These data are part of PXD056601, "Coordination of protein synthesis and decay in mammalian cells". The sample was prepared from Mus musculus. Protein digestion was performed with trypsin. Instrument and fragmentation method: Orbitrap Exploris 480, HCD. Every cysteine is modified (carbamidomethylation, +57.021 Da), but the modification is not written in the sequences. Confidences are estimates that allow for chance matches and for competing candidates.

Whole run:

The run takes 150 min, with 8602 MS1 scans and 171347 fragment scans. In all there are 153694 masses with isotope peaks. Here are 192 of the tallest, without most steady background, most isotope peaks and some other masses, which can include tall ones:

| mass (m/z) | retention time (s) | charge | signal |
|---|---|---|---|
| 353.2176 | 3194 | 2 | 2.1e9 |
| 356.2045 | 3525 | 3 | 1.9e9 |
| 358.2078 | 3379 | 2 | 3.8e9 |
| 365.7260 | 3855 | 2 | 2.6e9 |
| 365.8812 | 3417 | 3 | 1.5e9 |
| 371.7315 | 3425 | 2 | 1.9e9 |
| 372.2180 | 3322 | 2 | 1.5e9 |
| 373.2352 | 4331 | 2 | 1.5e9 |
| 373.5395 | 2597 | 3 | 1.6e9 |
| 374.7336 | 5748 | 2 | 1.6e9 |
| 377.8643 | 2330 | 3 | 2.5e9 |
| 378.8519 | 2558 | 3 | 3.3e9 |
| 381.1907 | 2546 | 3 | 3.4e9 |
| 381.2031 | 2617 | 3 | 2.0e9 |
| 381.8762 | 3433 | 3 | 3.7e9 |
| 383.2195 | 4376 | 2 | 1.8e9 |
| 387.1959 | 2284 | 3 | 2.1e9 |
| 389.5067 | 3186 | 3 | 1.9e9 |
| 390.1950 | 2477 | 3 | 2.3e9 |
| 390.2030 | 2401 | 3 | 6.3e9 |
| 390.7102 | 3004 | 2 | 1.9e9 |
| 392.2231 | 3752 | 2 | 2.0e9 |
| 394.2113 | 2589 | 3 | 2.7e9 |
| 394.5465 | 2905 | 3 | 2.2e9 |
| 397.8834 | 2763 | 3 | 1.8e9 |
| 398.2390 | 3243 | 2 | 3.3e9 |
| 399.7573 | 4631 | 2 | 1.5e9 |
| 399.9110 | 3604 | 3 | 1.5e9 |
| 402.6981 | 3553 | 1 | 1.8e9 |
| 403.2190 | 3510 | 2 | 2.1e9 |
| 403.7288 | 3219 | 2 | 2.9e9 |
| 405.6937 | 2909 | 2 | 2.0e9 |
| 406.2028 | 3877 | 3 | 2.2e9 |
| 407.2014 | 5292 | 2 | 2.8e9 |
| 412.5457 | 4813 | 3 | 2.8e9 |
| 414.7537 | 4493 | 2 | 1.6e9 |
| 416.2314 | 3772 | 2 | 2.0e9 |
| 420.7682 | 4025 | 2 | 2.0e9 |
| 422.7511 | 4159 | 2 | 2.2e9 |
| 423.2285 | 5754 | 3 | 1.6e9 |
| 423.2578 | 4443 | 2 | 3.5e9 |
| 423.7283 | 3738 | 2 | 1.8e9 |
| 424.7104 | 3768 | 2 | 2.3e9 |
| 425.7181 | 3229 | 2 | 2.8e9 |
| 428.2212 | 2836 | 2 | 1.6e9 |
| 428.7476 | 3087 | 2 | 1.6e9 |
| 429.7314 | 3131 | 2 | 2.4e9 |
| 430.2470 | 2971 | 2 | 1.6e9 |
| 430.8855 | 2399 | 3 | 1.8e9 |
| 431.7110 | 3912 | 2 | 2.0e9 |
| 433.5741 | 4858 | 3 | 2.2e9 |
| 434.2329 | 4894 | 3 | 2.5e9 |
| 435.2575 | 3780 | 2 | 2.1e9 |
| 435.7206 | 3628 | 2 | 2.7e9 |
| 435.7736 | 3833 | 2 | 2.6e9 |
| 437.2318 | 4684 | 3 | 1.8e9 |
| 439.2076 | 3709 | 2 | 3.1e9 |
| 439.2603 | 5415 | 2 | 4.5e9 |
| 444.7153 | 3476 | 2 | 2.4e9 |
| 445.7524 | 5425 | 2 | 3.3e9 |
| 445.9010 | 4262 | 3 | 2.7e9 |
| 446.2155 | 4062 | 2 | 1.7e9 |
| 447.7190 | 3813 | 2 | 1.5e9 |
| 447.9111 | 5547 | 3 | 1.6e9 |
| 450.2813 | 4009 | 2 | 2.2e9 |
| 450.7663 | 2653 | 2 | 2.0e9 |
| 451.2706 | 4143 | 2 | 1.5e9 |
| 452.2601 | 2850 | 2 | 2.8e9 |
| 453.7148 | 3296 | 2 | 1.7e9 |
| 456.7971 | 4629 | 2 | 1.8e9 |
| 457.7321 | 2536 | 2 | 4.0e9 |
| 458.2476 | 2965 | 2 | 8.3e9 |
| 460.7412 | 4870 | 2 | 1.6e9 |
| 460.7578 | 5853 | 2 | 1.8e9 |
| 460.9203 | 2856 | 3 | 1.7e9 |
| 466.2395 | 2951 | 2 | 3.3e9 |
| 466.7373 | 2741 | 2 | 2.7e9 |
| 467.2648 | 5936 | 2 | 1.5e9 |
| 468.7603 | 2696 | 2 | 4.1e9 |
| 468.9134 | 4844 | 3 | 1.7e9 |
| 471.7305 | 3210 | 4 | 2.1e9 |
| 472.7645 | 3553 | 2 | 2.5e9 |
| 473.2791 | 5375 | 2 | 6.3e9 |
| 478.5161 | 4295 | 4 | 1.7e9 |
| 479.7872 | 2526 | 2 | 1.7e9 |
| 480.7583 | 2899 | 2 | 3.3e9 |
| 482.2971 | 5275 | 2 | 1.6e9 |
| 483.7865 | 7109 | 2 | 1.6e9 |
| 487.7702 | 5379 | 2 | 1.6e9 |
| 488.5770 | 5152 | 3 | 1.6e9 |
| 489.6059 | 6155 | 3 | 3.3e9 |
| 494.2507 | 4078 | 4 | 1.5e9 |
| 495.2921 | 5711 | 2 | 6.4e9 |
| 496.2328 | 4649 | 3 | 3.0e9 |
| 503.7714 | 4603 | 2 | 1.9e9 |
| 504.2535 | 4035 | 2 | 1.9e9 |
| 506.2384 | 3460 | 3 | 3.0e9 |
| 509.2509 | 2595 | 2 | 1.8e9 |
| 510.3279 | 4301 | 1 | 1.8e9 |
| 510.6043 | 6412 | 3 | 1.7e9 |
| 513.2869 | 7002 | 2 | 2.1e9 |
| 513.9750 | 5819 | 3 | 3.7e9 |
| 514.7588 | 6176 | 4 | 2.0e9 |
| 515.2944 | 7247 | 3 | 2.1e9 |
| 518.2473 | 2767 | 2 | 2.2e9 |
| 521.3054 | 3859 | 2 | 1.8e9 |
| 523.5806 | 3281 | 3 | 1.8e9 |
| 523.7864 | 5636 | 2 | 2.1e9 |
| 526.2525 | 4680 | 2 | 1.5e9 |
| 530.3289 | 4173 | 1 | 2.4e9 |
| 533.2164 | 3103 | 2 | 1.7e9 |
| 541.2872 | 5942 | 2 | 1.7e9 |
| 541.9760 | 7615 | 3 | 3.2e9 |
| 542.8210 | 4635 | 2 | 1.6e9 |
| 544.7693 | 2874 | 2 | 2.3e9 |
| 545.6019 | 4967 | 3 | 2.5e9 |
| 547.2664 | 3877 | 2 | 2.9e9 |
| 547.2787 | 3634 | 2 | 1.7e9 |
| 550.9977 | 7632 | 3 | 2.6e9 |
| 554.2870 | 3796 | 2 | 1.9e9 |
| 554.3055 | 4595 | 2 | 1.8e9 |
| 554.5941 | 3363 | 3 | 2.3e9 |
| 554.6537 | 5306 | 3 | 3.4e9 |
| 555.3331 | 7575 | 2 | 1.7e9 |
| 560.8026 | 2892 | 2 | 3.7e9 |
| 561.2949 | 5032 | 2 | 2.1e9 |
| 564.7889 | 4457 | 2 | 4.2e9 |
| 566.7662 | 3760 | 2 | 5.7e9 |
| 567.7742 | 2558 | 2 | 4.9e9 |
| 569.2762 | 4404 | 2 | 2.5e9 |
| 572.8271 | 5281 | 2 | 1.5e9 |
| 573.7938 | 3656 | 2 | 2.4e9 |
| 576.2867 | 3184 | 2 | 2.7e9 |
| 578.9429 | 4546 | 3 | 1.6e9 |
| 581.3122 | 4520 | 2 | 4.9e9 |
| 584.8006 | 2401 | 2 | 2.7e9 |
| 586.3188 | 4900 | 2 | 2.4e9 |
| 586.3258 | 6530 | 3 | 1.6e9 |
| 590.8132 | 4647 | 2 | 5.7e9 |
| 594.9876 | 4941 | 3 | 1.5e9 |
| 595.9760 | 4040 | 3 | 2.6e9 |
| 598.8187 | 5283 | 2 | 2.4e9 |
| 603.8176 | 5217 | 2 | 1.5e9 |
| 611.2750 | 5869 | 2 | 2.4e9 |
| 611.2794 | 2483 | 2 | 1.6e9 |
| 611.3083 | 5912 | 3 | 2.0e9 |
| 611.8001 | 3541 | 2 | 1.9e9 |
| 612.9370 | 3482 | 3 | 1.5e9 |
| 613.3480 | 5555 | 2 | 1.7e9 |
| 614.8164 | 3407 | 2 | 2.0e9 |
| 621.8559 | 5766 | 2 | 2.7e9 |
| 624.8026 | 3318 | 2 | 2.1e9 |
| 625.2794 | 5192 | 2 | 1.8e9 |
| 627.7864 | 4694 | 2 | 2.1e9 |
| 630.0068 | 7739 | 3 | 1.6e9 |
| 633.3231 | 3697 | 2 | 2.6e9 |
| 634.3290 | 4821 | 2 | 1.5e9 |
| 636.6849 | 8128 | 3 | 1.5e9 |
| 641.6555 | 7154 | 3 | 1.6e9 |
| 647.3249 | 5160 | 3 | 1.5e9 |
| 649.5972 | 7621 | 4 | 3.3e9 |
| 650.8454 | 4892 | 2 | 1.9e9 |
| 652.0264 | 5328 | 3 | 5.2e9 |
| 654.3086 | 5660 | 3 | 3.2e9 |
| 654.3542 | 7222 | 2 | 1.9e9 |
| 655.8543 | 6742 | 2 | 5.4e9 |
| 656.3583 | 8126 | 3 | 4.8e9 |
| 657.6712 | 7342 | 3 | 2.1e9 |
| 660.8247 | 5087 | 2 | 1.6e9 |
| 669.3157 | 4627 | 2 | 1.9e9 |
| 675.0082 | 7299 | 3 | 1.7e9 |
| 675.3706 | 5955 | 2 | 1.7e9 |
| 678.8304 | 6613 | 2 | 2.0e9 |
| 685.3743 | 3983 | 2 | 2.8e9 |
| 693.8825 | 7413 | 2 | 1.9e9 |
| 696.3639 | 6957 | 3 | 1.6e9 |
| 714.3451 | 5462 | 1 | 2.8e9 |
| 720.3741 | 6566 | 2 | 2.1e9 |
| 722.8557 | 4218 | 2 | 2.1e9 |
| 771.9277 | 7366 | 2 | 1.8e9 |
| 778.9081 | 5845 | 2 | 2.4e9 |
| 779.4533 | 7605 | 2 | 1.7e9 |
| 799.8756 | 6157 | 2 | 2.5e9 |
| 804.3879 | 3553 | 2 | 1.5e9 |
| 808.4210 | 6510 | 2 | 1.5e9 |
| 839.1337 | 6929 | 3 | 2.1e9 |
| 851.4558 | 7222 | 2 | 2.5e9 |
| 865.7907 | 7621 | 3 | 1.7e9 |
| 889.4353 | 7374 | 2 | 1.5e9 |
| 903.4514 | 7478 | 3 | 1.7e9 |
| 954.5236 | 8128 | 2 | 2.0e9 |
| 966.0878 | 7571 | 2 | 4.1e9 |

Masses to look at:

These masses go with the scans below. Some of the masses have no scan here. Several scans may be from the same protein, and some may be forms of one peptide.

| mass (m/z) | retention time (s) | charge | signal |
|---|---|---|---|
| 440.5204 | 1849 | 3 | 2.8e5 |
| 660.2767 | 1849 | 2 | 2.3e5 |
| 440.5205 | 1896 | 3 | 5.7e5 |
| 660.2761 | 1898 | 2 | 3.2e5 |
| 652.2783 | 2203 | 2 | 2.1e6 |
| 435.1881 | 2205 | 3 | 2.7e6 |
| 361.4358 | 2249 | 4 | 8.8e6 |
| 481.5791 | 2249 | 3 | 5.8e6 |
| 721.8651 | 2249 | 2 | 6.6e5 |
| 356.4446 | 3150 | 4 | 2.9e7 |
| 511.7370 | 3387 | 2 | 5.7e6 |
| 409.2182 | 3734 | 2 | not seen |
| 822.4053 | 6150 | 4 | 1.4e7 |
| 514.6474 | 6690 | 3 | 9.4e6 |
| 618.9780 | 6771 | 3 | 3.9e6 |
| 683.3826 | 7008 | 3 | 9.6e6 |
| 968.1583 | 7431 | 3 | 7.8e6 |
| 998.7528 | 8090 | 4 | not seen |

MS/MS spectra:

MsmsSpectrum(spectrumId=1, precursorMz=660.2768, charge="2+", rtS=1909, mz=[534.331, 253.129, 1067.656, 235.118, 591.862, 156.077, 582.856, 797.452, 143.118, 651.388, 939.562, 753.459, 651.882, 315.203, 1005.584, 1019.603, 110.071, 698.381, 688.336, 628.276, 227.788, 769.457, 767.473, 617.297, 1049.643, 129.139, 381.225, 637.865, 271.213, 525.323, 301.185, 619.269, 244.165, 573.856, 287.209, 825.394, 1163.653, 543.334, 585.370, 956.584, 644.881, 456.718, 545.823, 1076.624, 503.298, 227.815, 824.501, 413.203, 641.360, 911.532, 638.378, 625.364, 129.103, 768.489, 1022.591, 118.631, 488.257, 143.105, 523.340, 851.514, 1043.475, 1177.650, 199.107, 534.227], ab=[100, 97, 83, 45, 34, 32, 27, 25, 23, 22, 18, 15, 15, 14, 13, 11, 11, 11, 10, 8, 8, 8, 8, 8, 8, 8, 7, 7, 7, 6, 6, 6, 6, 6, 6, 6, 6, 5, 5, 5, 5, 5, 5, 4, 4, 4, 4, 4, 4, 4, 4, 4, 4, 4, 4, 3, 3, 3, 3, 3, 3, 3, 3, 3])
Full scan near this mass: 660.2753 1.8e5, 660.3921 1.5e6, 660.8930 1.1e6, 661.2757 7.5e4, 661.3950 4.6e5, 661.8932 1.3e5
Interpreted peaks: 488.257: y4 | 617.297: y5 | 688.336: y6 | 825.394: y7 | 413.203: y7^2+ | 456.718: y8^2+ | 628.276: p-CH4SO^2+ | 110.071: imm. H
Hits:
1) EMM[Oxidation]SHAEGQQR (0.55)
2) EM[Oxidation]MSHAEGQQR (0.35)

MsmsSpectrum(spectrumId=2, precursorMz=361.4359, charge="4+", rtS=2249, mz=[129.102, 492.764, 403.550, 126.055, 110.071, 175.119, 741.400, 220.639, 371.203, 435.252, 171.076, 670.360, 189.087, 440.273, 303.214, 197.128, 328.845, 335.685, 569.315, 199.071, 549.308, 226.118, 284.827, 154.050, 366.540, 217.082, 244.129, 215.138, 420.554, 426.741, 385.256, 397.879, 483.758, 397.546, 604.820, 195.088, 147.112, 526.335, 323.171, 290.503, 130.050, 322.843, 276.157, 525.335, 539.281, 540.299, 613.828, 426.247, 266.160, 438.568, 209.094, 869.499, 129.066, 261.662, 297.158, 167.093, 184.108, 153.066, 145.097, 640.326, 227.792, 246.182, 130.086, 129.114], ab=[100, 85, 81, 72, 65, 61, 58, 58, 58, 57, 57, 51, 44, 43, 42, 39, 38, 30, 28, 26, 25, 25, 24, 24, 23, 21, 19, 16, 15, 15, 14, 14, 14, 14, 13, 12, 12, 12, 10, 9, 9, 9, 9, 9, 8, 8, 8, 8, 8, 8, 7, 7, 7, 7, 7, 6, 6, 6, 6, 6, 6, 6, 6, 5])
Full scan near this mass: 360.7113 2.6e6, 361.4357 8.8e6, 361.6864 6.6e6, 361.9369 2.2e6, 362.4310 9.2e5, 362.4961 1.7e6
Interpreted peaks: 175.119: y1 | 303.214: y2 | 440.273: y3 | 220.639: y3^2+ | 569.315: y4 | 670.360: y5 | 335.685: y5^2+ | 741.400: y6 | 371.203: y6^2+ | 869.499: y7 | 435.252: y7^2+ | 290.503: y7^3+ | 492.764: y8^2+ | 328.845: y8^3+ | 549.308: y9^2+ | 366.540: y9^3+ | 613.828: y10^2+ | 438.568: y11^3+ | 217.082: b2 | 276.157: y4-H2O^2+ | 426.247: y7-H2O^2+ | 426.741: y7-NH3^2+ | 483.758: y8-H2O^2+ | 540.299: y9-H2O^2+ | 604.820: y10-H2O^2+ | 199.071: b2-H2O | 189.087: a2 | 244.129: DK internal | 266.160: HK internal | 110.071: imm. H | 129.114: imm. R
Hits:
1) ESEIDKATEHKR (0.99)

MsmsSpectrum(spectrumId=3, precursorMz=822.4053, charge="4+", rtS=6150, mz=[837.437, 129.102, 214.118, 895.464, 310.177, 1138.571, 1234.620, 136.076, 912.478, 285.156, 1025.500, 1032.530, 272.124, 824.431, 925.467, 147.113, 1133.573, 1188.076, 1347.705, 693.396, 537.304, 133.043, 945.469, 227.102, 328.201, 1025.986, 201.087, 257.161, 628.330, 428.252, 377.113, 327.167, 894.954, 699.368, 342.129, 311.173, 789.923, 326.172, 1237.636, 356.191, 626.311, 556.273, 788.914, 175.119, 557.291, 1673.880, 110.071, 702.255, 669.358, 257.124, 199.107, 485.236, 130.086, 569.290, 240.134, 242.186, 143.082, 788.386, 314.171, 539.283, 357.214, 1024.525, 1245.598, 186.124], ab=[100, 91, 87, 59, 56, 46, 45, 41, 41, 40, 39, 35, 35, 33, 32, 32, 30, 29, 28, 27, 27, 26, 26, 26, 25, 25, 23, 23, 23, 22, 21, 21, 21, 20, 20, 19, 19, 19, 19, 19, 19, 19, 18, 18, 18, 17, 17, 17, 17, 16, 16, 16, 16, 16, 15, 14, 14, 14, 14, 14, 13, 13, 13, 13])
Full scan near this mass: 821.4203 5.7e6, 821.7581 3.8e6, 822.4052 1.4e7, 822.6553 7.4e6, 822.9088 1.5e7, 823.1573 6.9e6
Interpreted peaks: 147.113: y1 | 310.177: y2 | 537.304: y4 | 693.396: y6 | 824.431: y7 | 895.464: y8 | 1032.530: y9 | 1133.573: y10 | 1234.620: y11 | 1347.705: y12 | 788.914: y14^2+ | 1673.880: y15 | 837.437: y15^2+ | 894.954: y16^2+ | 945.469: y17^2+ | 1025.500: y18^2+ | 1188.076: y21^2+ | 1245.598: y22^2+ | 214.118: b3 | 285.156: b4 | 356.191: b5 | 485.236: b6 | 556.273: b7 | 669.358: b8 | 912.478: b10 | 1138.571: b12 | 1237.636: b13 | 129.102: y1-H2O | 130.086: y1-NH3 | 186.124: a3 | 257.161: a4 | 143.082: AA internal | 199.107: PT internal | 201.087: AE internal | 227.102: PE internal | 242.186: LK internal | 272.124: AAE internal | 314.171: EAL internal | 326.172: PEV internal | 327.167: PTQ internal | 342.129: DPE internal | 357.214: LKD internal | 377.113: CTD internal | 428.252: ALKD internal | 110.071: imm. H | 133.043: imm. C(cam) | 136.076: imm. Y
Hits:
1) GGVAAEALKDPEVCTDPTQLTTHAMGVNIYK (0.99)

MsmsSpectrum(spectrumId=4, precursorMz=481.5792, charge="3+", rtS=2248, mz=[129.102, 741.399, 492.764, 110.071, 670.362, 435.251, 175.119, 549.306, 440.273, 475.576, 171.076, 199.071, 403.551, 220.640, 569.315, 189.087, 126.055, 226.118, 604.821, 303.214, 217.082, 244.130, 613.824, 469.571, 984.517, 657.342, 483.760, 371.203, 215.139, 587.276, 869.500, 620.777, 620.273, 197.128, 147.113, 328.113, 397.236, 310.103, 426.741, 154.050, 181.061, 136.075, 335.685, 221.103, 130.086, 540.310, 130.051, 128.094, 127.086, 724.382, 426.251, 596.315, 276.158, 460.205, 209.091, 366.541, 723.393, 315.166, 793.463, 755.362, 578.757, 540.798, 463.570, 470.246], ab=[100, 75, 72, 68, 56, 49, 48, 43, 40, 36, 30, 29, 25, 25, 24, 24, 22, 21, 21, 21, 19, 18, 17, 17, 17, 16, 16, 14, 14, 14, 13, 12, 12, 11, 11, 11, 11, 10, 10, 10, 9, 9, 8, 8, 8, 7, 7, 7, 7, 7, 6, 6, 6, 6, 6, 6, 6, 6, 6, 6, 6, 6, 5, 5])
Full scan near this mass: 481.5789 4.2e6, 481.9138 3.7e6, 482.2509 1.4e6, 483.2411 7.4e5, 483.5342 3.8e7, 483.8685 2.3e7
Same neutral mass as scan 2, in a different charge state and at about the same time. Shared peaks include that scan's y6, y6^2+, y7, y7^2+, y8^2+, y9^2+, y9^3+ and y10^2+.
Interpreted peaks: 175.119: y1 | 303.214: y2 | 440.273: y3 | 220.640: y3^2+ | 569.315: y4 | 670.362: y5 | 335.685: y5^2+ | 741.399: y6 | 371.203: y6^2+ | 869.500: y7 | 435.251: y7^2+ | 984.517: y8 | 492.764: y8^2+ | 549.306: y9^2+ | 366.541: y9^3+ | 613.824: y10^2+ | 657.342: y11^2+ | 217.082: b2 | 276.158: y4-H2O^2+ | 723.393: y6-H2O | 426.741: y7-NH3^2+ | 483.760: y8-H2O^2+ | 540.798: y9-NH3^2+ | 604.821: y10-H2O^2+ | 199.071: b2-H2O | 328.113: b3-H2O | 755.362: b7-H2O | 189.087: a2 | 475.576: p-H2O^3+ | 244.130: DK internal | 315.166: DKA internal | 110.071: imm. H
Hits:
1) ESEIDKATEHKR (0.99)

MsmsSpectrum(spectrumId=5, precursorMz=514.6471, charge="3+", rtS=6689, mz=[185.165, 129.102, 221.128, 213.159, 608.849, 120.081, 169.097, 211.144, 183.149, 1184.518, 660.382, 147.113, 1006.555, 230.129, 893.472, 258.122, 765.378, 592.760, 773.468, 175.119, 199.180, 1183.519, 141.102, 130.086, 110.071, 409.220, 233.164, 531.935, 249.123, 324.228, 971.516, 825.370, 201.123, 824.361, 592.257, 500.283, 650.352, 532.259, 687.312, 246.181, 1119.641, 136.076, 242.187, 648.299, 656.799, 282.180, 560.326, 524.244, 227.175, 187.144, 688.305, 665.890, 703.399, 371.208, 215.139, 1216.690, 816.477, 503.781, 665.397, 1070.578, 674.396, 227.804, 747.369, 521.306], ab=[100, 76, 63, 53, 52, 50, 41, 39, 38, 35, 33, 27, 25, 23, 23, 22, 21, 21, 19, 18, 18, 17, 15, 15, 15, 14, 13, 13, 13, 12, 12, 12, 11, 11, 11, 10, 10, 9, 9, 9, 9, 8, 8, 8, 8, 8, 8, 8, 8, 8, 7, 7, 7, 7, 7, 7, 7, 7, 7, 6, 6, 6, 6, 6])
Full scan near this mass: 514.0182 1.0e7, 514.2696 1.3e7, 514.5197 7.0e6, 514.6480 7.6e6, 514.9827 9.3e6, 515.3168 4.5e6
Interpreted peaks: 147.113: y1 | 246.181: y2 | 521.306: y5 | 650.352: y6 | 765.378: y7 | 893.472: y8 | 1006.555: y9 | 503.781: y9^2+ | 1119.641: y10 | 560.326: y10^2+ | 1216.690: y11 | 608.849: y11^2+ | 665.397: y12^2+ | 213.159: b2 | 129.102: y1-H2O | 130.086: y1-NH3 | 747.369: y7-H2O | 185.165: a2 | 324.228: IIP internal | 120.081: imm. F
Hits:
1) VIIPLLKDEGFAVK (0.99)
Another precursor seems to contribute: TFIVPAIKPFDHYDFSR [z=4] - 175.119: y1 | 249.123: b2 | 409.220: y3 | 524.244: y4 | 687.312: y5 | 1183.519: y9

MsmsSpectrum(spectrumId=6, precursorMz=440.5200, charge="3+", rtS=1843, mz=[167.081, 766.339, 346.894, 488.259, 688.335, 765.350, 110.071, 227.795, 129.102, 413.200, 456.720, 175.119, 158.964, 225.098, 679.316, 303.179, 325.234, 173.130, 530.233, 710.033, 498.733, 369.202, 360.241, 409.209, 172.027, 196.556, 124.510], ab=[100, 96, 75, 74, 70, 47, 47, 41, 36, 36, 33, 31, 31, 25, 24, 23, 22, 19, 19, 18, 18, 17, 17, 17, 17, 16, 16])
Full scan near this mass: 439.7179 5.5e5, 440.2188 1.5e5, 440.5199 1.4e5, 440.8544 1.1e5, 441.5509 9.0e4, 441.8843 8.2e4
Interpreted peaks: 175.119: y1 | 303.179: y2 | 488.259: y4 | 688.335: y6 | 413.200: y7^2+ | 456.720: y8^2+ | 530.233: y9^2+ | 110.071: imm. H
Hits:
1) EMM[Oxidation]SHAEGQQR (0.95)

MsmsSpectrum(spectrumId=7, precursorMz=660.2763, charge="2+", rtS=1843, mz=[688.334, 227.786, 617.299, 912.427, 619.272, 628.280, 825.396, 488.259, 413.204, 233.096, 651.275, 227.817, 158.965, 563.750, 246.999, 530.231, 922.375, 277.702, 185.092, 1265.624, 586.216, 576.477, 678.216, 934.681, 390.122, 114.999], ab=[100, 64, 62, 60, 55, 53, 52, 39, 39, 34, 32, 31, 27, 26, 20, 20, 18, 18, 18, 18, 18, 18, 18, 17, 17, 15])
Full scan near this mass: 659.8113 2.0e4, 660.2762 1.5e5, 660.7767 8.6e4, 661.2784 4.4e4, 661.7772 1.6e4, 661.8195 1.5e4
Same neutral mass as scan 6, in a different charge state and at about the same time. Recurring here: scan 6's y4, y6, y7^2+ and y9^2+.
Interpreted peaks: 488.259: y4 | 617.299: y5 | 688.334: y6 | 825.396: y7 | 413.204: y7^2+ | 912.427: y8 | 530.231: y9^2+ | 390.122: b3-H2O | 233.096: a2 | 628.280: p-CH4SO^2+ | 651.275: p-H2O^2+
Hits:
1) EMM[Oxidation]SHAEGQQR (0.98)

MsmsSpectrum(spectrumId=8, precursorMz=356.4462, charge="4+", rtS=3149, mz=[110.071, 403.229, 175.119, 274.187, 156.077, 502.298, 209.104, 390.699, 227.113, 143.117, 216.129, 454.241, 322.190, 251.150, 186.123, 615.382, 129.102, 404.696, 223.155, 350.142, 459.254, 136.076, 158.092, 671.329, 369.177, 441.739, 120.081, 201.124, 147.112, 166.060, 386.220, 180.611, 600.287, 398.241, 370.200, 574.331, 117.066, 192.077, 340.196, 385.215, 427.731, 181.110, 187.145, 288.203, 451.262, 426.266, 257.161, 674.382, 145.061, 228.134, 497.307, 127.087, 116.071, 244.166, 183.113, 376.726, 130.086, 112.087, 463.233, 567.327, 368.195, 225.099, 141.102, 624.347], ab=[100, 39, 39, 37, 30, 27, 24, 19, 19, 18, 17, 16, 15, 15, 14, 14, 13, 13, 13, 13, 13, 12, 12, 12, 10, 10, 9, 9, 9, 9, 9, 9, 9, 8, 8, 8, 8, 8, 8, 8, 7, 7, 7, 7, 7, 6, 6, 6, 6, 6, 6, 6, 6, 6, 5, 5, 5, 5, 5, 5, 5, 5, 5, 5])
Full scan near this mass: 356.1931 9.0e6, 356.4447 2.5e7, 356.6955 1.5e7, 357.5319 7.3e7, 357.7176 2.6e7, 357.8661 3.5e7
Interpreted peaks: 175.119: y1 | 274.187: y2 | 403.229: y3 | 502.298: y4 | 615.382: y5 | 376.726: y6^2+ | 209.104: b2 | 322.190: b3 | 671.329: b6 | 404.696: b7^2+ | 158.092: y1-NH3 | 257.161: y2-NH3 | 385.215: y3-H2O | 181.110: a2 | 223.155: HL-CO internal | 251.150: HL internal | 463.233: LHPD internal | 110.071: imm. H | 112.087: imm. R-NH3
Hits:
1) AHLHPDHLVEVR (0.99)

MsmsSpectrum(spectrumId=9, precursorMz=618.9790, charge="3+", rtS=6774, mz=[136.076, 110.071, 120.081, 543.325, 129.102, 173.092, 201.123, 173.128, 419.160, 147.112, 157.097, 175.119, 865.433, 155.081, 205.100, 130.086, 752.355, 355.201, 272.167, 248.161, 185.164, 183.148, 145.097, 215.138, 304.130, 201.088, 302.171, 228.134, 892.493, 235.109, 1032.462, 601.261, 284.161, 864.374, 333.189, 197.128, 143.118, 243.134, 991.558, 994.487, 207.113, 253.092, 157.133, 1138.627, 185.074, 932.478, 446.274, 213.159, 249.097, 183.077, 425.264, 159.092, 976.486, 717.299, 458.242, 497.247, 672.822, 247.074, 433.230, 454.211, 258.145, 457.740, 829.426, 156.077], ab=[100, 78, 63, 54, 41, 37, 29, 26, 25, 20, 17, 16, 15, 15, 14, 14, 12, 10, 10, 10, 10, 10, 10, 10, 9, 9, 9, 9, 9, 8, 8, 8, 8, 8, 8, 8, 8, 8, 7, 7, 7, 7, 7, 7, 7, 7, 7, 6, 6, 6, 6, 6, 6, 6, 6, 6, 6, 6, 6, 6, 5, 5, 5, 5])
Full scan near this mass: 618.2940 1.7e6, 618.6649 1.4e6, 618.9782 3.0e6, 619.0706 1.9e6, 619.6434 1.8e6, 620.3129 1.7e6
Interpreted peaks: 175.119: y1 | 333.189: y3 | 446.274: y4 | 543.325: y5 | 272.167: y5^2+ | 892.493: y8 | 991.558: y9 | 1138.627: y10 | 717.299: b6 | 864.374: b7 | 1032.462: b9-H2O | 205.100: a2 | 173.092: EA-CO internal | 183.077: EA-H2O internal | 197.128: VP internal | 201.088: EA internal | 215.138: IT internal | 110.071: imm. H | 120.081: imm. F | 136.076: imm. Y
Hits:
1) TMEAFHFVSYVPITGR (0.90)

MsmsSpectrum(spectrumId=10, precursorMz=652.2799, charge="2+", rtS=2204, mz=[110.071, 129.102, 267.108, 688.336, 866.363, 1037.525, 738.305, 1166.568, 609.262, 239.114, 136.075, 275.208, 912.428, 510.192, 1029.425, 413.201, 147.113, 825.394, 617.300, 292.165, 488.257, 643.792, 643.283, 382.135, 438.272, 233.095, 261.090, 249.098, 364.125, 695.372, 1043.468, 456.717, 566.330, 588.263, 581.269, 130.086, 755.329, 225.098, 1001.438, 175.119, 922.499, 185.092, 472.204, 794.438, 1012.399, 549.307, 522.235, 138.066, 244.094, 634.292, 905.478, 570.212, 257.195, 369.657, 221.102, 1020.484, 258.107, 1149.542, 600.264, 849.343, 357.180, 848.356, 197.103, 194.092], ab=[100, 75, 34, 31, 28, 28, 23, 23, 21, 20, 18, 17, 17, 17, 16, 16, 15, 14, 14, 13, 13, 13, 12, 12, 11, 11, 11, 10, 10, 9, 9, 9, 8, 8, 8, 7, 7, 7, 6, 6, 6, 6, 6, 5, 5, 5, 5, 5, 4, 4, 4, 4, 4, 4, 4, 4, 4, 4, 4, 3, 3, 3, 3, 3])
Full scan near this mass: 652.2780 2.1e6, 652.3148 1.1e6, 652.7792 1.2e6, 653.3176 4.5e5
Against scan 7, the neutral mass is about 15.99 Da lighter. Recurring here: scan 7's y4, y5, y6, y7, y7^2+ and y8. Moved by the same mass, divided by the ion's charge: scan 7's y9^2+ to 522.235.
Interpreted peaks: 175.119: y1 | 488.257: y4 | 617.300: y5 | 688.336: y6 | 825.394: y7 | 413.201: y7^2+ | 912.428: y8 | 456.717: y8^2+ | 1043.468: y9 | 522.235: y9^2+ | 261.090: b2 | 233.095: a2 | 258.107: AEG internal | 110.071: imm. H
Hits:
1) EMMSHAEGQQR (0.99)

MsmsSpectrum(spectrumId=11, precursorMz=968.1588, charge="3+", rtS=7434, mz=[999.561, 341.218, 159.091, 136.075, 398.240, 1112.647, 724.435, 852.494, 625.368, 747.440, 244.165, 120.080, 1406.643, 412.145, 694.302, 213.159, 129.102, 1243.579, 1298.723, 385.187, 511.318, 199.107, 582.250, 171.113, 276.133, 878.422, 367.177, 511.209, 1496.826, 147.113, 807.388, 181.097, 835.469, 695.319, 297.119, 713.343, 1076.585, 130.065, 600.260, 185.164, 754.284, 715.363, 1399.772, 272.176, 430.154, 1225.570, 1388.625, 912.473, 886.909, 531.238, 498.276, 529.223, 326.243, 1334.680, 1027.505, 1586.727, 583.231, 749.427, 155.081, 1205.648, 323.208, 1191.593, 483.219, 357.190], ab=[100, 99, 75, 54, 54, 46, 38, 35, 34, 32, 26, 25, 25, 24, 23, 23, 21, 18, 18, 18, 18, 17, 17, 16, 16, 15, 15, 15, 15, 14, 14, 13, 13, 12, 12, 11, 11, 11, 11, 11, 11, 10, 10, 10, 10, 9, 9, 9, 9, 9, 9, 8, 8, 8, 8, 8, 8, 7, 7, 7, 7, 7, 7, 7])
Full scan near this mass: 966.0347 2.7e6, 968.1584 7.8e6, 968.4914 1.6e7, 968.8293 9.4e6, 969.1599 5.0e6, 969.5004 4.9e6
Interpreted peaks: 147.113: y1 | 244.165: y2 | 341.218: y3 | 171.113: y3^2+ | 398.240: y4 | 511.318: y5 | 625.368: y6 | 724.435: y7 | 852.494: y8 | 999.561: y9 | 1112.647: y10 | 1298.723: y11 | 1399.772: y12 | 1496.826: y13 | 430.154: b4 | 529.223: b5 | 600.260: b6 | 713.343: b7 | 912.473: b9 | 1027.505: b10 | 1243.579: b12 | 1406.643: b13 | 129.102: y1-H2O | 323.208: y3-H2O | 835.469: y8-NH3 | 297.119: b3-H2O | 412.145: b4-H2O | 511.209: b5-H2O | 582.250: b6-H2O | 583.231: b6-NH3 | 1225.570: b12-H2O | 1388.625: b13-H2O | 1586.727: b15-H2O | 886.909: b16-H2O^2+ | 155.081: GP internal | 181.097: PT-H2O internal | 199.107: PT internal | 276.133: FQ internal | 367.177: PTW-H2O internal | 385.187: PTW internal | 120.080: imm. F | 136.075: imm. Y | 159.091: imm. W
Hits:
1) EGQDVALKADSEYPTWLFQVNLGPPK (0.99)

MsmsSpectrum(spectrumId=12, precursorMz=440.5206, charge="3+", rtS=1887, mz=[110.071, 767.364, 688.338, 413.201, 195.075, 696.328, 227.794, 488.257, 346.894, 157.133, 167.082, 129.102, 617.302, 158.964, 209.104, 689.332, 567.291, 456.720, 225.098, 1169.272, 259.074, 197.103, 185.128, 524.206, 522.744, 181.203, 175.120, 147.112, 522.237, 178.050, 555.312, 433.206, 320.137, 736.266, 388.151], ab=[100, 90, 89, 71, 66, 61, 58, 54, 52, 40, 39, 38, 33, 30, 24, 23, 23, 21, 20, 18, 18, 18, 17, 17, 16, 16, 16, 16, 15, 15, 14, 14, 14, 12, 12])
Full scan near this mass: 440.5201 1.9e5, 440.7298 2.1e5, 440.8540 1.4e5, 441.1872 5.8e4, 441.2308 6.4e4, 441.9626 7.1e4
Same precursor as scan 6. A modification may sit on another residue here, which would move the fragments between the two sites. Shared peaks include that scan's y1, y4, y6, y7^2+ and y8^2+.
Interpreted peaks: 175.120: y1 | 488.257: y4 | 617.302: y5 | 688.338: y6 | 413.201: y7^2+ | 456.720: y8^2+ | 522.237: y9^2+ | 259.074: b2-H2O | 110.071: imm. H
Hits:
1) EM[Oxidation]MSHAEGQQR (0.98)

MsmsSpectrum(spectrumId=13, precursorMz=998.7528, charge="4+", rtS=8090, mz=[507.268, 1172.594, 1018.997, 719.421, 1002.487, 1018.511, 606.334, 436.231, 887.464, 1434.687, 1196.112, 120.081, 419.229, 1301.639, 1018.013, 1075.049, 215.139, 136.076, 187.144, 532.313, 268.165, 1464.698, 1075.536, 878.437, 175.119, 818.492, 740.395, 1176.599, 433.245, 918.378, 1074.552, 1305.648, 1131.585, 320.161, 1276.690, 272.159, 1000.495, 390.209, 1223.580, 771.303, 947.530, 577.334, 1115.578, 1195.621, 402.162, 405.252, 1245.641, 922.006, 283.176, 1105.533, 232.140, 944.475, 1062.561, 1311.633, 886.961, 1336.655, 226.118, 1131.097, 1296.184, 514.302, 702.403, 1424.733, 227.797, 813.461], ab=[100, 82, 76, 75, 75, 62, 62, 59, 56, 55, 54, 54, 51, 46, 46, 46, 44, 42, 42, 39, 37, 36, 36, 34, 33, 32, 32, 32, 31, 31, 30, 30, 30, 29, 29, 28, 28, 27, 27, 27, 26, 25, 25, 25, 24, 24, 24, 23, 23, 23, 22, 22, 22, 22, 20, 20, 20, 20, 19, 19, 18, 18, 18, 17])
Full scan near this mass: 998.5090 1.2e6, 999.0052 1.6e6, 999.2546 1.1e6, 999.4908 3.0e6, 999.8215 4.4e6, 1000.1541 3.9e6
Interpreted peaks: 175.119: y1 | 390.209: y3 | 878.437: y7 | 1223.580: y10 | 1336.655: y11 | 886.961: y15^2+ | 944.475: y16^2+ | 1018.013: y17^2+ | 1074.552: y18^2+ | 1131.097: y19^2+ | 1195.621: y20^2+ | 215.139: b2 | 272.159: b3 | 813.461: b8 | 1172.594: b11 | 1301.639: b12 | 187.144: a2 | 120.081: imm. F | 136.076: imm. Y | 1018.511: y17^2+ 13C | 1075.049: y18^2+ 13C
Hits:
1) TLGLSQNVQACETTVELLFDSVIHLGCKPYLDSQR (0.90)
Another precursor seems to contribute: ITAFVPNDGCLNFIEENDEVLVAGFGR [z=3] - 232.140: y2 | 433.245: b4 | 436.231: y4 | 507.268: y5 | 532.313: b5 | 606.334: y6 | 719.421: y7 | 818.492: y8 | 947.530: y9 | 1062.561: y10 | 1176.599: y11 | 1305.648: y12 | 1434.687: y13

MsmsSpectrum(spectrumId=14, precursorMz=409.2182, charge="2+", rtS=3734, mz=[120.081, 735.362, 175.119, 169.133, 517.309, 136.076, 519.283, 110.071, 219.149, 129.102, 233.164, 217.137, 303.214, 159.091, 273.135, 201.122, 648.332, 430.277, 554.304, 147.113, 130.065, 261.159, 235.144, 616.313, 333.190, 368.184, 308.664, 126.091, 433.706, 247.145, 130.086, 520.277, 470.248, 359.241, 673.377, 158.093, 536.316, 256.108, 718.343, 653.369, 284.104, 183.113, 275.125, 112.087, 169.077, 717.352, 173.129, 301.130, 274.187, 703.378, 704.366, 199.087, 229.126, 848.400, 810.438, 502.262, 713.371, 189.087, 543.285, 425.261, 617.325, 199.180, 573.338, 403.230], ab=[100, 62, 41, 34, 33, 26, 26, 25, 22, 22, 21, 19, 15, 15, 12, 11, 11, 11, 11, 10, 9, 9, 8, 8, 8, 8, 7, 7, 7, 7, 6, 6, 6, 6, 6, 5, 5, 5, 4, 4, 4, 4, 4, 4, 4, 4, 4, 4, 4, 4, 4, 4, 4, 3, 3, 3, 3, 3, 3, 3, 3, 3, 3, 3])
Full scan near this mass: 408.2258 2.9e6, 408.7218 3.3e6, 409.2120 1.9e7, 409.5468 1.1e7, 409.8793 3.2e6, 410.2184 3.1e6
Interpreted peaks: 175.119: y1 | 359.241: y3 | 430.277: y4 | 517.309: y5 | 301.130: b2 | 158.093: y1-NH3 | 229.126: y2-NH3 | 284.104: b2-NH3 | 273.135: a2 | 112.087: imm. R-NH3 | 159.091: imm. W
Hits:
1) NWSAIAR (0.99)

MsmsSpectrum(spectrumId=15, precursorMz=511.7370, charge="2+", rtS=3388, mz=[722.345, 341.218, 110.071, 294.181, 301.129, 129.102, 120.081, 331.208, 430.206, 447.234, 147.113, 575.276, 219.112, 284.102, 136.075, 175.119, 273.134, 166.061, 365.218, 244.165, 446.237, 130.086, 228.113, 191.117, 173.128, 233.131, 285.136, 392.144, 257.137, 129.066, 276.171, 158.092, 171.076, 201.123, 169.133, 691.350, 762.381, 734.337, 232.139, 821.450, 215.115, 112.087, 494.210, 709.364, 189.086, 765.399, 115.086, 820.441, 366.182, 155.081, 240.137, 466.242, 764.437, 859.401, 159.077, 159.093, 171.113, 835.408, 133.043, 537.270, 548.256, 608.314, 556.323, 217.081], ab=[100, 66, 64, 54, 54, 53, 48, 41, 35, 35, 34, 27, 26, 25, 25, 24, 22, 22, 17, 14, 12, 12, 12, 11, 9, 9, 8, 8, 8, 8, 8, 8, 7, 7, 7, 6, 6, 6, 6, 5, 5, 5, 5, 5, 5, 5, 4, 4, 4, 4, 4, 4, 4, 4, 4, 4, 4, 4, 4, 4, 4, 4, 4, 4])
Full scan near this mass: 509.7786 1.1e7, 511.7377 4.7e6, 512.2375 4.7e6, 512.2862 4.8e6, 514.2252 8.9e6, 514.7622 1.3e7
Interpreted peaks: 175.119: y1 | 232.139: y2 | 331.208: y3 | 446.237: y4 | 575.276: y5 | 722.345: y6 | 859.401: y7 | 430.206: y7^2+ | 301.129: b2 | 158.092: y1-NH3 | 215.115: y2-NH3 | 273.134: a2 | 257.137: HF-CO internal | 285.136: HF internal | 392.144: FED internal | 110.071: imm. H | 112.087: imm. R-NH3 | 120.081: imm. F | 136.075: imm. Y
Hits:
1) YHFEDVGR (0.99)

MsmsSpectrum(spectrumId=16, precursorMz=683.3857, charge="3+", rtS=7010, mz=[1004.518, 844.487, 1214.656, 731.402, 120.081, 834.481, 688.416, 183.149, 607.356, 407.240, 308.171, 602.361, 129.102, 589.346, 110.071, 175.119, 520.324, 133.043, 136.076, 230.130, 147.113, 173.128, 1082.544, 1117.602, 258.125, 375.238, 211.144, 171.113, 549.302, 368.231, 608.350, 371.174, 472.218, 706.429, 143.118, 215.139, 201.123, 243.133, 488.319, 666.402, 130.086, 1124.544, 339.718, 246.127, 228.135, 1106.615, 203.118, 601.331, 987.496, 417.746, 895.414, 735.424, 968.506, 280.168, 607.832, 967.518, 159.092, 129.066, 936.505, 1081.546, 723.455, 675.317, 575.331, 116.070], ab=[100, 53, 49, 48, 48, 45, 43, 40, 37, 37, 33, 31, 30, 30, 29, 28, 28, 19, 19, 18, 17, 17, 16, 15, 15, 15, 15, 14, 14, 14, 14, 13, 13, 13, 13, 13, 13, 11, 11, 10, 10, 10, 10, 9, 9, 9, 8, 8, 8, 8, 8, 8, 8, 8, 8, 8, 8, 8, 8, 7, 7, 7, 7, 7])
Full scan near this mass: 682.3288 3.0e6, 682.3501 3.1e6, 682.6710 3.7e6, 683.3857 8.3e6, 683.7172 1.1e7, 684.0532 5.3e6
Interpreted peaks: 175.119: y1 | 375.238: y3 | 488.319: y4 | 602.361: y5 | 731.402: y6 | 844.487: y7 | 1004.518: y8 | 1117.602: y9 | 1214.656: y10 | 607.832: y10^2+ | 171.113: b2 | 308.171: b3 | 407.240: b4 | 520.324: b5 | 607.356: b6 | 706.429: b7 | 834.481: b8 | 417.746: b8^2+ | 987.496: y8-NH3 | 589.346: b6-H2O | 688.416: b7-H2O | 143.118: a2 | 173.128: LS-CO internal | 183.149: PL-CO internal | 201.123: LS internal | 211.144: PL internal | 215.139: LE-CO internal | 228.135: VQ internal | 243.133: LE internal | 371.174: PLC internal | 110.071: imm. H | 133.043: imm. C(cam)
Hits:
1) AVHVLSVQPLCLENLSLR (0.90)

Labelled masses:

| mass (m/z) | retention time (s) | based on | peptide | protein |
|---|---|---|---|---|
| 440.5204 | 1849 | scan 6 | EMM[Oxidation]SHAEGQQR | Osbpl11 |
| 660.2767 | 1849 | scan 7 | EMM[Oxidation]SHAEGQQR | Osbpl11 |
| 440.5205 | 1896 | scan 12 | EM[Oxidation]MSHAEGQQR | Osbpl11 |
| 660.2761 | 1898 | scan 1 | EMM[Oxidation]SHAEGQQR (site uncertain) | Osbpl11 |
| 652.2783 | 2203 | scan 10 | EMMSHAEGQQR | Osbpl11 |
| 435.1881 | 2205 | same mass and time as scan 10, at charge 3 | EMMSHAEGQQR | Osbpl11 |
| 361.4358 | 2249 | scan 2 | ESEIDKATEHKR | Osbpl11 |
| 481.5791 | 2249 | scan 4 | ESEIDKATEHKR | Osbpl11 |
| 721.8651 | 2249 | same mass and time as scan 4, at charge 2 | ESEIDKATEHKR | Osbpl11 |
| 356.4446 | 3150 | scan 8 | AHLHPDHLVEVR | Osbpl11 |
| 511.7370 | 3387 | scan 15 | YHFEDVGR | Rangrf |
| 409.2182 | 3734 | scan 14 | NWSAIAR | Ncor2 |
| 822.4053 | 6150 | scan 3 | GGVAAEALKDPEVCTDPTQLTTHAMGVNIYK | Mrpl54 |
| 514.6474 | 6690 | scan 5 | VIIPLLKDEGFAVK | Gfod1 |
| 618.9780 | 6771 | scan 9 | TMEAFHFVSYVPITGR | Bap1 |
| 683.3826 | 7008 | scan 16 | AVHVLSVQPLCLENLSLR | Rangrf |
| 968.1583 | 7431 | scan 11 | EGQDVALKADSEYPTWLFQVNLGPPK | Mrpl54 |
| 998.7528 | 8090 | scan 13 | TLGLSQNVQACETTVELLFDSVIHLGCKPYLDSQR | Pla2g12a |

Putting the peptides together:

- Scans 1, 2, 4, 6, 7, 8, 10 and 12: 3 peptides of Oxysterol-binding protein-related protein 11 (Osbpl11, Q8CI95). These scans cover residues 215-237 and 692-703 of its 751 residues.
- Scans 3 and 11: 2 peptides of Large ribosomal subunit protein mL54 (Mrpl54, Q9CPW3). These scans cover residues 46-102 of its 135 residues.
- Scans 15 and 16: 2 peptides of Ran guanine nucleotide release factor (Rangrf, Q9JIB0). These scans cover residues 66-73 and 79-96 of its 185 residues.